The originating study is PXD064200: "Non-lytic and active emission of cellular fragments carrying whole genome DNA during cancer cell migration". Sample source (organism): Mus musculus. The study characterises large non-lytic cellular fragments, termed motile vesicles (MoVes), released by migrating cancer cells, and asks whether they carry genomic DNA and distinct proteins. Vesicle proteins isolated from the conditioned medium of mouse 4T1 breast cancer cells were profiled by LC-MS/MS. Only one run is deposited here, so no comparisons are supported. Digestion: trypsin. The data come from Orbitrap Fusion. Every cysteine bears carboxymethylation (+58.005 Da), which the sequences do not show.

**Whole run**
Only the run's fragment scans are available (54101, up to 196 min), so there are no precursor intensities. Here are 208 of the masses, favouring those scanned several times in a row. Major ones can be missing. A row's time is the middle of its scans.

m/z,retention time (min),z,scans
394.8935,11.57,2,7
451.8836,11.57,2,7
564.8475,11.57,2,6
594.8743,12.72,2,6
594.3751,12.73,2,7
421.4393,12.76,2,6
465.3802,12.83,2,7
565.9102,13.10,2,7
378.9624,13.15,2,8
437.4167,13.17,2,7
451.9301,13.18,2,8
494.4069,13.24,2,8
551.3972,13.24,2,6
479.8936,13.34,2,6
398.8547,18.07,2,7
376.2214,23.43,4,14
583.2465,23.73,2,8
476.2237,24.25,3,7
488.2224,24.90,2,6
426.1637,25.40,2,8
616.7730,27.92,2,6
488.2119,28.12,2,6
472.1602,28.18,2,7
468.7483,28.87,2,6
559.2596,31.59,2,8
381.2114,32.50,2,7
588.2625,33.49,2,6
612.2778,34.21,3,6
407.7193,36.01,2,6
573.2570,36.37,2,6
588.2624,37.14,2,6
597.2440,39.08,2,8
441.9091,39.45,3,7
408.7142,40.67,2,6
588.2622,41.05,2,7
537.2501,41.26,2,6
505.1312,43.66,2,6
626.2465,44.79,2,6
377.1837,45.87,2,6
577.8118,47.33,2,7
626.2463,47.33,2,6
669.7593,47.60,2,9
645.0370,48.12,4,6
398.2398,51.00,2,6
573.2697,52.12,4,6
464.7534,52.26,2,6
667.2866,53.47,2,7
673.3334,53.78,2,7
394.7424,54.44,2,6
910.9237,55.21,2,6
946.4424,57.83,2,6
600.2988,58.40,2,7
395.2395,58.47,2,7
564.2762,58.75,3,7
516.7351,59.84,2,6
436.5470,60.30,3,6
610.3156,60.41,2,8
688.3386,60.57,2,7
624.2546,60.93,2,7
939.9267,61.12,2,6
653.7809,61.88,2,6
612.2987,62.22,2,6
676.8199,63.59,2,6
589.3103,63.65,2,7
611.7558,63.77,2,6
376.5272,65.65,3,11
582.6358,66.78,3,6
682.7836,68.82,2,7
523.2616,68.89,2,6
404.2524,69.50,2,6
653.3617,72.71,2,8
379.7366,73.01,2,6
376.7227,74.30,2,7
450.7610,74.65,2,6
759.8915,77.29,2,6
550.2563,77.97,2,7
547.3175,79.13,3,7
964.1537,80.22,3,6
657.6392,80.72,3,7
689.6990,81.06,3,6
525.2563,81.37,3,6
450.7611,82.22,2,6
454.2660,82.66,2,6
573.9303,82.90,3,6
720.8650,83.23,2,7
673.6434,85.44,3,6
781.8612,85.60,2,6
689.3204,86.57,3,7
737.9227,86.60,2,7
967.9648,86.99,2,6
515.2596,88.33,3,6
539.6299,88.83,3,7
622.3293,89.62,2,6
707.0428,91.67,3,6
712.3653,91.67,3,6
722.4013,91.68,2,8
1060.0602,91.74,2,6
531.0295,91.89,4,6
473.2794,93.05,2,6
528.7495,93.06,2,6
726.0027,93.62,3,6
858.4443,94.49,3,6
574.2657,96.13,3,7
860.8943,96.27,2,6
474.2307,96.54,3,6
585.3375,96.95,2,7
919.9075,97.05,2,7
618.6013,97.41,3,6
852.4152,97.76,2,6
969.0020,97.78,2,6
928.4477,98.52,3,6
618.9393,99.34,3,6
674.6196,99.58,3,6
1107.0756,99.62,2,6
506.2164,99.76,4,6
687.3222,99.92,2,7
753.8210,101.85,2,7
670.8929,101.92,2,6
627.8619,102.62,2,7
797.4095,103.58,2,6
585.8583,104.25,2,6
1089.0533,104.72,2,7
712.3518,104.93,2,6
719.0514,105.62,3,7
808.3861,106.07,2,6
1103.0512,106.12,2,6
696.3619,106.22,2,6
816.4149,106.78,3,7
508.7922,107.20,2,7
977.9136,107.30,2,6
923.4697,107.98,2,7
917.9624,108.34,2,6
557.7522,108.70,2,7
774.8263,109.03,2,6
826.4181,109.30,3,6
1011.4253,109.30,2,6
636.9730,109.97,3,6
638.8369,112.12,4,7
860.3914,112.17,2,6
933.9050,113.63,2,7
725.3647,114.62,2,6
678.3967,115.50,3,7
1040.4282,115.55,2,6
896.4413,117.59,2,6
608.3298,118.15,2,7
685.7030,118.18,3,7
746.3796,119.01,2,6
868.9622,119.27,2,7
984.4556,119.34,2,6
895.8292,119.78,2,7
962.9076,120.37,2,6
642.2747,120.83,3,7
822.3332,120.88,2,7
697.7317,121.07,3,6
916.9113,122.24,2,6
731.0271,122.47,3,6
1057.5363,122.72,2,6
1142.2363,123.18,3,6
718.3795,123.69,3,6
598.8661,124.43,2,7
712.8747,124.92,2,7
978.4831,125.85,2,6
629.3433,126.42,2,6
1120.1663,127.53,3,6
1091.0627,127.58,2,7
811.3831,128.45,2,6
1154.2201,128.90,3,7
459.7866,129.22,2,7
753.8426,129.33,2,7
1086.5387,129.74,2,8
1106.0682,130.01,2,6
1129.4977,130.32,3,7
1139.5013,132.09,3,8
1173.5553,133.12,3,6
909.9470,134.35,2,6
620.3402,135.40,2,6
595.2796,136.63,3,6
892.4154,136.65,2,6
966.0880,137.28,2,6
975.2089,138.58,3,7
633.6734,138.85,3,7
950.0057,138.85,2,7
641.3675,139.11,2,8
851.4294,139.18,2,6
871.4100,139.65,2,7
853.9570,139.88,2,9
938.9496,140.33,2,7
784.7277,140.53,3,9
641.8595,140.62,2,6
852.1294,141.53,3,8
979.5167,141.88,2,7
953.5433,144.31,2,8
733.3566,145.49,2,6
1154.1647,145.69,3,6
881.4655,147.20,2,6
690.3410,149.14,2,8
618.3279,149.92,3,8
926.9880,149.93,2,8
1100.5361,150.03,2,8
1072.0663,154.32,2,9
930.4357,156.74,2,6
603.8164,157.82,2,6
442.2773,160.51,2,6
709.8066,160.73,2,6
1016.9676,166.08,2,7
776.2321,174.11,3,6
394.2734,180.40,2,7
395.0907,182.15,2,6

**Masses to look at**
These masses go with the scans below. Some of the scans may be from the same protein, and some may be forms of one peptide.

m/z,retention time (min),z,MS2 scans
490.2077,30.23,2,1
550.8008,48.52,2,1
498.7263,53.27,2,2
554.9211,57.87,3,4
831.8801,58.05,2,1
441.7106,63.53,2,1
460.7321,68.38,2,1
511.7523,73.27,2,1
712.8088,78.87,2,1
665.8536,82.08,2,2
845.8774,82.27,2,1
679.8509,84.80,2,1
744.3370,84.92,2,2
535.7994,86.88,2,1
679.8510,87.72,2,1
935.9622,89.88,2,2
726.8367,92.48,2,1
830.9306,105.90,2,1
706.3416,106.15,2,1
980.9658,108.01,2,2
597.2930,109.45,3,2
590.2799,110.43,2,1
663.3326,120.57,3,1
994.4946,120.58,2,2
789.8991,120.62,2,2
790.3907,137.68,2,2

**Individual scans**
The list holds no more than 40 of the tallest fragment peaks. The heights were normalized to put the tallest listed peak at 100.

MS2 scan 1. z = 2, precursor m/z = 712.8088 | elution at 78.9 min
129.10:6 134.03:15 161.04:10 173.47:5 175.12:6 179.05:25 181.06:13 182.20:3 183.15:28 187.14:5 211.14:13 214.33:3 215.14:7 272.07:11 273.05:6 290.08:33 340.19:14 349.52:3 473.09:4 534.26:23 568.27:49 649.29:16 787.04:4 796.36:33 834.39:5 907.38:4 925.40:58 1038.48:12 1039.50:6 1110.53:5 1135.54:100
Interpreted peaks: 134.03: a1; 175.12: y1; 183.15: int PI-CO; 211.14: int PI; 272.07: b2-H2O; 273.05: b2-NH3; 290.08: b2; 340.19: int PIE; 534.26: y5; 568.27: y10(2+); 649.29: y6; 796.36: y7; 907.38: y8-H2O; 925.40: y8; 1038.48: y9; 1135.54: y10
Candidates, best first: {"CQPIEFDSTGNR": "very high, 99%"}

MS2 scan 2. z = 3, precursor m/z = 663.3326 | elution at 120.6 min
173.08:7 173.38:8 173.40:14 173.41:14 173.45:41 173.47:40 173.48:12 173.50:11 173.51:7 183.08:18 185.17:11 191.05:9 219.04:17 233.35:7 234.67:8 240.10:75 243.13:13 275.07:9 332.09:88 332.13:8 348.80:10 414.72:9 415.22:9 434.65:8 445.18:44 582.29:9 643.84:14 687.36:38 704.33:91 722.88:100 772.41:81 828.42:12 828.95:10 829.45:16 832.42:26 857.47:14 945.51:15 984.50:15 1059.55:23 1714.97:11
Interpreted peaks: 191.05: int CG-CO; 219.04: int CG; 275.07: b2; 332.09: b3; 332.13: int CGL; 445.18: b4; 643.84: y11(2+); 687.36: y12(2+); 704.33: y6; 722.88: y13(2+); 772.41: y14(2+); 828.95: y15(2+); 829.45: y15(2+) iso1; 832.42: y7; 857.47: y16(2+); 945.51: y8; 1059.55: y9
Candidates, best first: {"[+42.0106]-ACGLVASNLNLKPGECLK": "very high, 99%"}

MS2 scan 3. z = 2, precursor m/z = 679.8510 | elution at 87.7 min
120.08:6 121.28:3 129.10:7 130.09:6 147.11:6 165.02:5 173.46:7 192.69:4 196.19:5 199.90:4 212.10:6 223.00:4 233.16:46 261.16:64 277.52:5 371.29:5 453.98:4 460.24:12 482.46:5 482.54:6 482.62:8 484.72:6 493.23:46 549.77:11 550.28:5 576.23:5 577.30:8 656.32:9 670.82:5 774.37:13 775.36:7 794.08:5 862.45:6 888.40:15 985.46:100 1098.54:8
Interpreted peaks: 120.08: imm. F; 129.10: y1-H2O; 130.09: y1-NH3; 147.11: y1; 212.10: int PN; 233.16: a2; 261.16: b2; 460.24: y4; 484.72: y9-NH3(2+); 493.23: y9(2+); 549.77: y10(2+); 774.37: y7; 888.40: y8; 985.46: y9; 1098.54: y10
Candidates, best first: {"FLIPNAS[+27.9949]QPESK": "moderate, 80%"}

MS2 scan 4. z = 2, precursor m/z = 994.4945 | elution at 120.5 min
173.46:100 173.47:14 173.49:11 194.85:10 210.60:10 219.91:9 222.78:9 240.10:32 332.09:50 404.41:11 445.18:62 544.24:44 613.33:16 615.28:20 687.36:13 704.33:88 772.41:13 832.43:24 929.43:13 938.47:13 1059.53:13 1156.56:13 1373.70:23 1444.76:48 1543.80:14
The same neutral mass as scan 2, in a different charge state and at about the same time. Shared peaks include scan 2's b3, b4, y6, y7, y9, y12(2+) and y14(2+).
Interpreted peaks: 332.09: b3; 445.18: b4; 544.24: b5; 615.28: b6; 687.36: y12(2+); 704.33: y6; 772.41: y14(2+); 832.43: y7; 929.43: b9; 1059.53: y9; 1156.56: b11; 1373.70: y12; 1444.76: y13; 1543.80: y14
Candidates, best first: {"[+42.0106]-ACGLVASNLNLKPGECLK": "high, 90%"}

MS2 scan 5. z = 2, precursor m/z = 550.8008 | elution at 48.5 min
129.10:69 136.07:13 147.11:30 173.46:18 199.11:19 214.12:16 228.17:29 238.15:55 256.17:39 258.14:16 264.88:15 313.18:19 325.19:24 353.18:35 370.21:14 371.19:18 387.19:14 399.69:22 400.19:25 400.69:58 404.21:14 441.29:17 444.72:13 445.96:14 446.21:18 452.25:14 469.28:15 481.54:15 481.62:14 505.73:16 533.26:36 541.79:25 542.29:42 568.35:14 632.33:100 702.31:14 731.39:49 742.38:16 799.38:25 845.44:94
Interpreted peaks: 129.10: a1; 147.11: y1; 214.12: int VN; 228.17: a2; 238.15: b2-H2O; 256.17: b2; 258.14: y2-H2O; 313.18: int VNV; 353.18: b3-NH3; 370.21: b3; 404.21: y3; 452.25: b4-NH3; 469.28: b4; 533.26: y4; 541.79: p-H2O(2+); 542.29: p-NH3(2+); 568.35: b5; 632.33: y5; 731.39: y6; 845.44: y7
Candidates, best first: {"K[+27.9949]VNVVEQEK": "low, 60%", "[+27.9949]-KVNVVEQEK": "very low, 25%"}

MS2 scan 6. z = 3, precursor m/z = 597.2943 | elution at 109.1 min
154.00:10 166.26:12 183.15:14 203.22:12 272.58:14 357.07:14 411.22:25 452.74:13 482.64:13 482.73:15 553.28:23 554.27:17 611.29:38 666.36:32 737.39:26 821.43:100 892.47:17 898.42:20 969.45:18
Interpreted peaks: 411.22: y6(2+); 553.28: b6; 611.29: y4; 666.36: b7; 737.39: b8; 821.43: y6; 892.47: y7; 898.42: b9; 969.45: b10
Candidates, best first: {"AHGSSILACAPLYSWR": "high, 90%"}

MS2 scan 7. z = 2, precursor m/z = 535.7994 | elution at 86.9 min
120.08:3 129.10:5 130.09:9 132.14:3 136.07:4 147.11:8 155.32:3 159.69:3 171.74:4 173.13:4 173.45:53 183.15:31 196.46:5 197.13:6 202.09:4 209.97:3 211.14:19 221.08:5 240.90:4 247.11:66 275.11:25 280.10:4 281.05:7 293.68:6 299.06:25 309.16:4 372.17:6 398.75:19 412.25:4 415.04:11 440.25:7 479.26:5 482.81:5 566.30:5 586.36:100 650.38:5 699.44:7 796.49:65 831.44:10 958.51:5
Interpreted peaks: 129.10: y1-H2O; 130.09: y1-NH3; 147.11: y1; 183.15: int PL-CO; 211.14: int PL; 247.11: a2; 275.11: b2; 293.68: y6(2+); 398.75: y8(2+); 440.25: int PGTAL; 479.26: y9(2+); 586.36: y6; 699.44: y7; 796.49: y8
Candidates, best first: {"ICPLPGTALK": "very high, 99%"}

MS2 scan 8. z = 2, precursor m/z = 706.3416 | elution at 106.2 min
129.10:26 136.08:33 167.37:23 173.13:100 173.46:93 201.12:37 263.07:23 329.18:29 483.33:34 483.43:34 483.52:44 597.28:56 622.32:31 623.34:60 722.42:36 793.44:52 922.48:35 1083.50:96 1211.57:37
Interpreted peaks: 129.10: y1-H2O; 136.08: imm. Y; 173.13: a2; 201.12: b2; 329.18: b3; 597.28: y10-H2O(2+); 623.34: y5; 722.42: y6; 793.44: y7; 922.48: y8; 1083.50: y9; 1211.57: y10
Candidates, best first: {"SLQCEAVYEALK": "very high, 99%"}

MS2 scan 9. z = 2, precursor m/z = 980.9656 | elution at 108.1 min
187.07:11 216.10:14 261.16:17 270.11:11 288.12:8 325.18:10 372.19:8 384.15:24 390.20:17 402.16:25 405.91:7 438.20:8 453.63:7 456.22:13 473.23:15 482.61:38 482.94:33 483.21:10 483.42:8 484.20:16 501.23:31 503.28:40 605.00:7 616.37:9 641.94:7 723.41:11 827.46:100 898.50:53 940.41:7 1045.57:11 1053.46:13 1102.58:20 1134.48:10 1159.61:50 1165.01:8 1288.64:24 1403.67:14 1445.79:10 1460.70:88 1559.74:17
Interpreted peaks: 187.07: b2; 216.10: int TN; 261.16: y2; 270.11: b3-H2O; 288.12: b3; 325.18: int PNI; 372.19: y3-H2O; 384.15: b4-H2O; 390.20: y3; 402.16: b4; 484.20: b5-NH3; 501.23: b5; 503.28: y4; 616.37: y5; 827.46: y7; 898.50: y8; 1045.57: y9; 1102.58: y10; 1134.48: b12; 1159.61: y11; 1288.64: y12; 1403.67: y13; 1460.70: y14
Candidates, best first: {"DATNVGDEGGFAPNILENK": "very high, 99%"}

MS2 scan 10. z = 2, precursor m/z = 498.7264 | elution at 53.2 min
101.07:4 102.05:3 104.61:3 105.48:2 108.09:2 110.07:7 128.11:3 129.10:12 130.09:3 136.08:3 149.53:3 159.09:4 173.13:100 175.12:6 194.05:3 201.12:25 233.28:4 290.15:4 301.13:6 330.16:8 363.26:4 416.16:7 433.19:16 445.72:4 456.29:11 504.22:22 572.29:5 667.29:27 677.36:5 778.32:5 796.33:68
Interpreted peaks: 102.05: imm. E; 136.08: imm. Y; 173.13: a2; 175.12: y1; 201.12: b2; 330.16: b3; 416.16: y3-NH3; 433.19: y3; 504.22: y4; 667.29: y5; 778.32: y6-H2O; 796.33: y6
Candidates, best first: {"TVEYAPCR": "very high, 99%"}

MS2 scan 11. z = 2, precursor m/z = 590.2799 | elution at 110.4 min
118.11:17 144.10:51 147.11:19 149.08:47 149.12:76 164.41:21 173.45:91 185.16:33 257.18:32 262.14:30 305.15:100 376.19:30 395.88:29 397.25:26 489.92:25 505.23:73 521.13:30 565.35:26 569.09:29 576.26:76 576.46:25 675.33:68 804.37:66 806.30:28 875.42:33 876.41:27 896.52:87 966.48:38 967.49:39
Interpreted peaks: 147.11: y1; 262.14: y2; 305.15: b2; 376.19: b3; 505.23: b4; 576.26: y6; 675.33: b6; 804.37: y8; 875.42: y9
Candidates, best first: {"[+27.9949]-YLAEVAAGDDK": "high, 85%"}

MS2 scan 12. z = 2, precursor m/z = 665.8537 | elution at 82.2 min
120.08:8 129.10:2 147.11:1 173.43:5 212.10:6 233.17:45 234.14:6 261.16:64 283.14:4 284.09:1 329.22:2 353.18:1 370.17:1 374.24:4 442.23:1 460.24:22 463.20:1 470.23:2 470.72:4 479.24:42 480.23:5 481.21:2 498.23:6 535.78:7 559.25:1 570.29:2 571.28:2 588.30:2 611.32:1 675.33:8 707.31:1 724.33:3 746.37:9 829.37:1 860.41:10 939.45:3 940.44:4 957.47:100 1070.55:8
Interpreted peaks: 120.08: imm. F; 129.10: y1-H2O; 147.11: y1; 212.10: int PN; 233.17: a2; 234.14: y2; 261.16: b2; 283.14: int PNA; 370.17: int PNAS; 374.24: b3; 442.23: y4-H2O; 460.24: y4; 470.23: y9-H2O(2+); 470.72: y9-NH3(2+); 479.24: y9(2+); 498.23: int PNASQ; 535.78: y10(2+); 570.29: y5-H2O; 571.28: y5-NH3; 588.30: y5; 675.33: y6; 746.37: y7; 860.41: y8; 939.45: y9-H2O; 940.44: y9-NH3; 957.47: y9; 1070.55: y10
Candidates, best first: {"FLIPNASQPESK": "very high, 99%"}

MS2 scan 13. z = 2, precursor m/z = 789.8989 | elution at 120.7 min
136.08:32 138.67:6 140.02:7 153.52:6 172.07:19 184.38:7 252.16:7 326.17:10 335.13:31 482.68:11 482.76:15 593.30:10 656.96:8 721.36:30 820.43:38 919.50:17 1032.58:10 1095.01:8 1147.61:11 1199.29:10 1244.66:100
Interpreted peaks: 136.08: imm. Y; 172.07: b2; 326.17: int PDL; 335.13: b3; 593.30: y5; 721.36: y7; 820.43: y8; 919.50: y9; 1032.58: y10; 1147.61: y11; 1244.66: y12
Candidates, best first: {"NGYPDLVVGAFGVDR": "very high, 99%"}

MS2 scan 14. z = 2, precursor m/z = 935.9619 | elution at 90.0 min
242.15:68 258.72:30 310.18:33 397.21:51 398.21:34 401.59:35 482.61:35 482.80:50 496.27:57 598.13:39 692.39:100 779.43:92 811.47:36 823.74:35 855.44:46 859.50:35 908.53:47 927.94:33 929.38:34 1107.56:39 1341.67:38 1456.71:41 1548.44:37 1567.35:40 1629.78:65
Interpreted peaks: 242.15: b2; 310.18: y2; 397.21: y3; 398.21: b4-H2O; 496.27: y4; 692.39: y6; 779.43: y7; 1107.56: y10; 1341.67: y12; 1456.71: b14-H2O; 1629.78: y15
Candidates, best first: {"IQSSNSFDNVSPVVSYK": "very high, 99%"}

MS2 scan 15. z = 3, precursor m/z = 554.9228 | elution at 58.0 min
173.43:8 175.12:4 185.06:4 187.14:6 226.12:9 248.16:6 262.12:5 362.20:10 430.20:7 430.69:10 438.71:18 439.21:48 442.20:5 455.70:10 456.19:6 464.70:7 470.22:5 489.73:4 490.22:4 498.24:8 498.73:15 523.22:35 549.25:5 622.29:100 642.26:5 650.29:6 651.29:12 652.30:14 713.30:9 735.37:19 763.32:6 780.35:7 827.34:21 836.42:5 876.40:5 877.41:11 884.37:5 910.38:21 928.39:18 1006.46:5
Interpreted peaks: 248.16: y2; 262.12: b2; 362.20: y3; 455.70: b9-H2O(2+); 456.19: b9-NH3(2+); 464.70: b9(2+); 470.22: b4; 523.22: y4; 549.25: p-NH3(3+); 622.29: y5; 642.26: b6; 713.30: b7; 735.37: y6; 827.34: b8; 836.42: y7; 910.38: b9-H2O; 928.39: b9
Candidates, best first: {"FNAHGDANTIVCNTK": "very high, 99%"}

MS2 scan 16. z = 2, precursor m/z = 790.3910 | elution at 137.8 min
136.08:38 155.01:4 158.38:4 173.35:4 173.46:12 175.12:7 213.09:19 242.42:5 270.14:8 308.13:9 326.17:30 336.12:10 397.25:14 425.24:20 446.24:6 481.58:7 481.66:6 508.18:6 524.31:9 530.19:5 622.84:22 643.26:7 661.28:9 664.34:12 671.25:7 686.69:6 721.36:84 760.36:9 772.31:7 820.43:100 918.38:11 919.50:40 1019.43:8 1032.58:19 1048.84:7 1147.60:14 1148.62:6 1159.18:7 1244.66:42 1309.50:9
Compared with scan 13, this peptide measures about 0.98 Da heavier. Shared peaks include scan 13's y7, y8, y9, y10, y11 and y12. Shifted by that mass: that scan's b3 to 336.12.
Interpreted peaks: 136.08: imm. Y; 175.12: y1; 213.09: int PD; 308.13: a3; 326.17: int PDL; 336.12: b3; 425.24: int PDLV; 524.31: int PDLVV; 530.19: b5-H2O; 622.84: y12(2+); 661.28: b6; 664.34: y6; 721.36: y7; 760.36: b7; 820.43: y8; 919.50: y9; 1032.58: y10; 1147.60: y11; 1244.66: y12
Candidates, best first: {"N[+0.9840]GYPDLVVGAFGVDR": "very high, 98%"}

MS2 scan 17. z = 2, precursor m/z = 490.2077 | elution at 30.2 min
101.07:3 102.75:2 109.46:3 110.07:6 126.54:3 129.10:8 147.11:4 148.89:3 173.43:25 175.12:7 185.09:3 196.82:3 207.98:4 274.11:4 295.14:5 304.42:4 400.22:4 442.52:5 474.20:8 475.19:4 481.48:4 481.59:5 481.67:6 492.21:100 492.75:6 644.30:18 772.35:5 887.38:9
Interpreted peaks: nothing assigned
Candidates, best first: unknown

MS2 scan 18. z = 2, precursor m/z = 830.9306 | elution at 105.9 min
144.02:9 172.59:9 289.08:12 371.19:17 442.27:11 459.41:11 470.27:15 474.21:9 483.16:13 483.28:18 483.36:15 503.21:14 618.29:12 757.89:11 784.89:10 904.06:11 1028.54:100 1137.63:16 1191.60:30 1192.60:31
Interpreted peaks: 371.19: b4; 470.27: b5; 618.29: y5; 757.89: y13-H2O(2+); 1028.54: y9; 1191.60: y10; 1192.60: y10 iso1
Candidates, best first: {"AGLEVYPSILNQDNK": "high, 90%"}

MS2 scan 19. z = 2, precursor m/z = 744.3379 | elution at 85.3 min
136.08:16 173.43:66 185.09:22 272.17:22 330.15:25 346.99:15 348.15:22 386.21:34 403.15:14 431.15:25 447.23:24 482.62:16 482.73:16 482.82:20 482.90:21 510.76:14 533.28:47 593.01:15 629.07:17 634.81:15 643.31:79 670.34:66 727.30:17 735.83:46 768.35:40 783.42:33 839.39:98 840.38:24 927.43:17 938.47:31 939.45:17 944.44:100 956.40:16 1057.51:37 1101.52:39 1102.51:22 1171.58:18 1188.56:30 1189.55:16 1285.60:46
Interpreted peaks: 272.17: y2; 386.21: y3; 431.15: b4; 533.28: y4; 643.31: y10(2+); 670.34: y5; 735.83: p-NH3(2+); 783.42: y6; 927.43: y7-NH3; 944.44: y7; 1057.51: y8; 1171.58: y9; 1285.60: y10
Candidates, best first: {"DSNNLCLHFNPR": "very high, 99%"}

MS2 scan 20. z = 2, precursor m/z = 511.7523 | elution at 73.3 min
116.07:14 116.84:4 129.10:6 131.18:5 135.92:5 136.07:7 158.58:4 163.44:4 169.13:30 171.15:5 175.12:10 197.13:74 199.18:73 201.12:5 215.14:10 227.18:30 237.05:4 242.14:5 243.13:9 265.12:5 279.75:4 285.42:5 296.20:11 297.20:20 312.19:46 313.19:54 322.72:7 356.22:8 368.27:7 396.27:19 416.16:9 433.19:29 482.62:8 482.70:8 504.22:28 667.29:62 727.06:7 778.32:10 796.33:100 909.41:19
Interpreted peaks: 136.07: imm. Y; 175.12: y1; 199.18: a2; 215.14: int LE-CO; 227.18: b2; 243.13: int LE; 356.22: b3; 416.16: y3-NH3; 433.19: y3; 504.22: y4; 667.29: y5; 778.32: y6-H2O; 796.33: y6; 909.41: y7
Candidates, best first: {"ILEYAPCR": "very high, 99%"}

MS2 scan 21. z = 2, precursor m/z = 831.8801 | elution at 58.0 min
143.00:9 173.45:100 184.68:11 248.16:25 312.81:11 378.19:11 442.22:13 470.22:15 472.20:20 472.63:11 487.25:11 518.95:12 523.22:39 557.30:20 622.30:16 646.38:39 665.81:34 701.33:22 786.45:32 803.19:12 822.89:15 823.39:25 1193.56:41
The same neutral mass as scan 15, in a different charge state and at about the same time. Recurring here: that scan's b4, y2, y4 and y5.
Interpreted peaks: 248.16: y2; 442.22: a4; 470.22: b4; 523.22: y4; 622.30: y5; 665.81: y12(2+); 701.33: y13(2+); 822.89: p-H2O(2+); 823.39: p-H2O(2+) iso1; 1193.56: y11
Candidates, best first: {"FNAHGDANTIVCNTK": "high, 90%"}

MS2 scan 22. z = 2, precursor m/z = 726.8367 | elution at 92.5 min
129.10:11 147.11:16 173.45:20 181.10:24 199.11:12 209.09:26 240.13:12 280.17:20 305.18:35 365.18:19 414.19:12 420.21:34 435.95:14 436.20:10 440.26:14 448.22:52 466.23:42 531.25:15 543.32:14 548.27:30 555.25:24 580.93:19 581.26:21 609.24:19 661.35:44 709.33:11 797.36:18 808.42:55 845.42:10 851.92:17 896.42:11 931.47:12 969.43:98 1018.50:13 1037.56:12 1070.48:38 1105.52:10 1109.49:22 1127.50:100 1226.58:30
Interpreted peaks: 129.10: y1-H2O; 147.11: y1; 199.11: a2; 209.09: b2-H2O; 305.18: y3; 365.18: b4-H2O; 420.21: y4; 466.23: b5-H2O; 531.25: y5-NH3; 548.27: y5; 555.25: y10-H2O(2+); 661.35: y6; 808.42: y7; 969.43: y8; 1070.48: y9; 1109.49: y10-H2O; 1127.50: y10; 1226.58: y11
Candidates, best first: {"EPVGTCFLQDGTK": "very high, 99%"}

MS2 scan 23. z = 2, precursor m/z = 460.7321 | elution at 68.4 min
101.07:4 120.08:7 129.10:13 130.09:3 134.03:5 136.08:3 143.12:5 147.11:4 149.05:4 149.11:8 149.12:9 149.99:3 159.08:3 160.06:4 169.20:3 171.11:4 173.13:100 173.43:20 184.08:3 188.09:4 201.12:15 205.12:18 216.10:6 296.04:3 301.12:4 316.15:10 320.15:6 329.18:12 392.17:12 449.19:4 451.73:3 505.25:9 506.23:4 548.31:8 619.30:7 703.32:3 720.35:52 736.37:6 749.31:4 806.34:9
Interpreted peaks: nothing assigned
Candidates, best first: none found

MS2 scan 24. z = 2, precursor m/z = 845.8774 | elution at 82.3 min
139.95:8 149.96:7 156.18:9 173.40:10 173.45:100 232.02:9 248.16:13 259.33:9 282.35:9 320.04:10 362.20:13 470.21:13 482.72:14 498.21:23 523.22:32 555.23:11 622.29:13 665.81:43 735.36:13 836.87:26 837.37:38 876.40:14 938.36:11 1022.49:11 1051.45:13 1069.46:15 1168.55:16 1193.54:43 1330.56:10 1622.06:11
Relative to scan 15, this peptide measures about 27.99 Da heavier. The peaks in common include that scan's y2, y3, y4, y5 and y6. Shifted by that mass: that scan's b4 to 498.21.
Interpreted peaks: 248.16: y2; 362.20: y3; 470.21: a4; 498.21: b4; 523.22: y4; 555.23: b5; 622.29: y5; 665.81: y12(2+); 735.36: y6; 836.87: p-H2O(2+); 837.37: p-NH3(2+); 938.36: b9-H2O; 1051.45: b10-H2O; 1069.46: b10; 1168.55: b11; 1193.54: y11
Candidates, best first: {"[+27.9949]-FNAHGDANTIVCNTK": "moderate, 80%"}

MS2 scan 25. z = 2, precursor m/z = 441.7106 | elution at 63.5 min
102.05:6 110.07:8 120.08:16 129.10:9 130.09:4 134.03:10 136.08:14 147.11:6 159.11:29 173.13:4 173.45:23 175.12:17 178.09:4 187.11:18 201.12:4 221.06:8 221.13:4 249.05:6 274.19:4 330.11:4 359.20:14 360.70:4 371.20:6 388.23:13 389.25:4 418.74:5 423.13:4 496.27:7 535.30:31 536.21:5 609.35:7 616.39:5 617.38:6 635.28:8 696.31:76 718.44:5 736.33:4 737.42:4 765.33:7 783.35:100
Interpreted peaks: 120.08: imm. F; 159.11: a2; 175.12: y1; 187.11: b2; 221.06: int SC-CO; 249.05: int SC; 274.19: y2; 330.11: b3-H2O; 371.20: y3-NH3; 388.23: y3; 535.30: y4; 696.31: y5; 765.33: y6-H2O; 783.35: y6
Candidates, best first: {"VSCFNVR": "very high, 99%"}

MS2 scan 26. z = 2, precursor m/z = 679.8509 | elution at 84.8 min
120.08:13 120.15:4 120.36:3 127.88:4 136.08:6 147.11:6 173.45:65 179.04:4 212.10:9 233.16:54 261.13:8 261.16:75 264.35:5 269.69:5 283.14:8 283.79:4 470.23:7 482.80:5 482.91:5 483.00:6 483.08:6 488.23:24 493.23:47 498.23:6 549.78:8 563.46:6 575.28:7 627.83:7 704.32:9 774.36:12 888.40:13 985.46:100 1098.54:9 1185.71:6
Relative to scan 12, the neutral mass is about 27.99 Da heavier. Shared peaks include that scan's b2 and y1. Shifted by that mass, divided by the ion's charge: scan 12's y4 to 488.23, y7 to 774.36, y8 to 888.40, y9 to 985.46, y9(2+) to 493.23.
Interpreted peaks: 120.08: imm. F; 147.11: y1; 212.10: int PN; 233.16: a2; 261.16: b2; 283.14: int PNA; 470.23: y4-H2O; 488.23: y4; 493.23: y9(2+); 498.23: int PNASQ; 549.78: y10(2+); 774.36: y7; 888.40: y8; 985.46: y9; 1098.54: y10
Candidates, best first: {"FLIPNASQPES[+27.9949]K": "high, 85%"}

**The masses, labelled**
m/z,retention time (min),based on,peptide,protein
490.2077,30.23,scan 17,unassigned,-
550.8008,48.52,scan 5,K[+27.9949]VNVVEQEK (site uncertain),Eno1
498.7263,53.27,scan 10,TVEYAPCR,Itgav
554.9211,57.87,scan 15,FNAHGDANTIVCNTK,Lgals1
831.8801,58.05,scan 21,FNAHGDANTIVCNTK,Lgals1
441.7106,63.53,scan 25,VSCFNVR,Itgav
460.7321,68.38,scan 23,unassigned,-
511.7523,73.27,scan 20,ILEYAPCR,Itga5
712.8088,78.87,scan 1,CQPIEFDSTGNR,Itgav
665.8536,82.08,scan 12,FLIPNASQPESK,Ywhaz
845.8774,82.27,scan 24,[+27.9949]-FNAHGDANTIVCNTK (uncertain),"Lgals1, if the peptide is right"
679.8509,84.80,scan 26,FLIPNASQPES[+27.9949]K,Ywhaz
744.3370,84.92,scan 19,DSNNLCLHFNPR,Lgals1
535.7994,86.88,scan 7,ICPLPGTALK,Itgav
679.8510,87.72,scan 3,FLIPNAS[+27.9949]QPESK (uncertain),"Ywhaz, if the peptide is right"
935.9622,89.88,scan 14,IQSSNSFDNVSPVVSYK,Itgav
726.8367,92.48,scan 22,EPVGTCFLQDGTK,Itgav
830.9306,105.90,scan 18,AGLEVYPSILNQDNK,Itgav
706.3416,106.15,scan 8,SLQCEAVYEALK,Itga5
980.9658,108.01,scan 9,DATNVGDEGGFAPNILENK,Eno1
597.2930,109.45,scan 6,AHGSSILACAPLYSWR,Itga5
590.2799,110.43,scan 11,[+27.9949]-YLAEVAAGDDK,Ywhaz
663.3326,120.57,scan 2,[+42.0106]-ACGLVASNLNLKPGECLK,Lgals1
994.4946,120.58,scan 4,[+42.0106]-ACGLVASNLNLKPGECLK,Lgals1
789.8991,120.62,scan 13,NGYPDLVVGAFGVDR,Itgav
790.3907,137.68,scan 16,N[+0.9840]GYPDLVVGAFGVDR,Itgav

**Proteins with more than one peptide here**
- Scans 1, 7, 10, 13, 14, 16, 18, 22 and 25: 8 peptides of Integrin alpha-V (Itgav, P43406). These scans cover residues 97-108, 153-173, 447-461, 475-506 and 747-763 of its 1044 residues.
- Scans 2, 4, 15, 19 and 21: 3 peptides of Galectin-1 (Lgals1, P16045). These scans cover residues 2-19 and 38-64 of its 135 residues. Scan 24 may belong here too.
- Scans 5 and 9: 2 peptides of Alpha-enolase (Eno1, P17182). These scans cover residues 81-89 and 203-221 of its 434 residues.
- Scans 6, 8 and 20: 3 peptides of Integrin alpha-5 (Itga5, P11688). These scans cover residues 151-166, 189-196 and 958-969 of its 1053 residues.
- Scans 11, 12 and 26: 2 peptides of 14-3-3 protein zeta/delta (Ywhaz, P63101). These scans cover residues 104-115 and 128-138 of its 245 residues. Scan 3 may belong here too.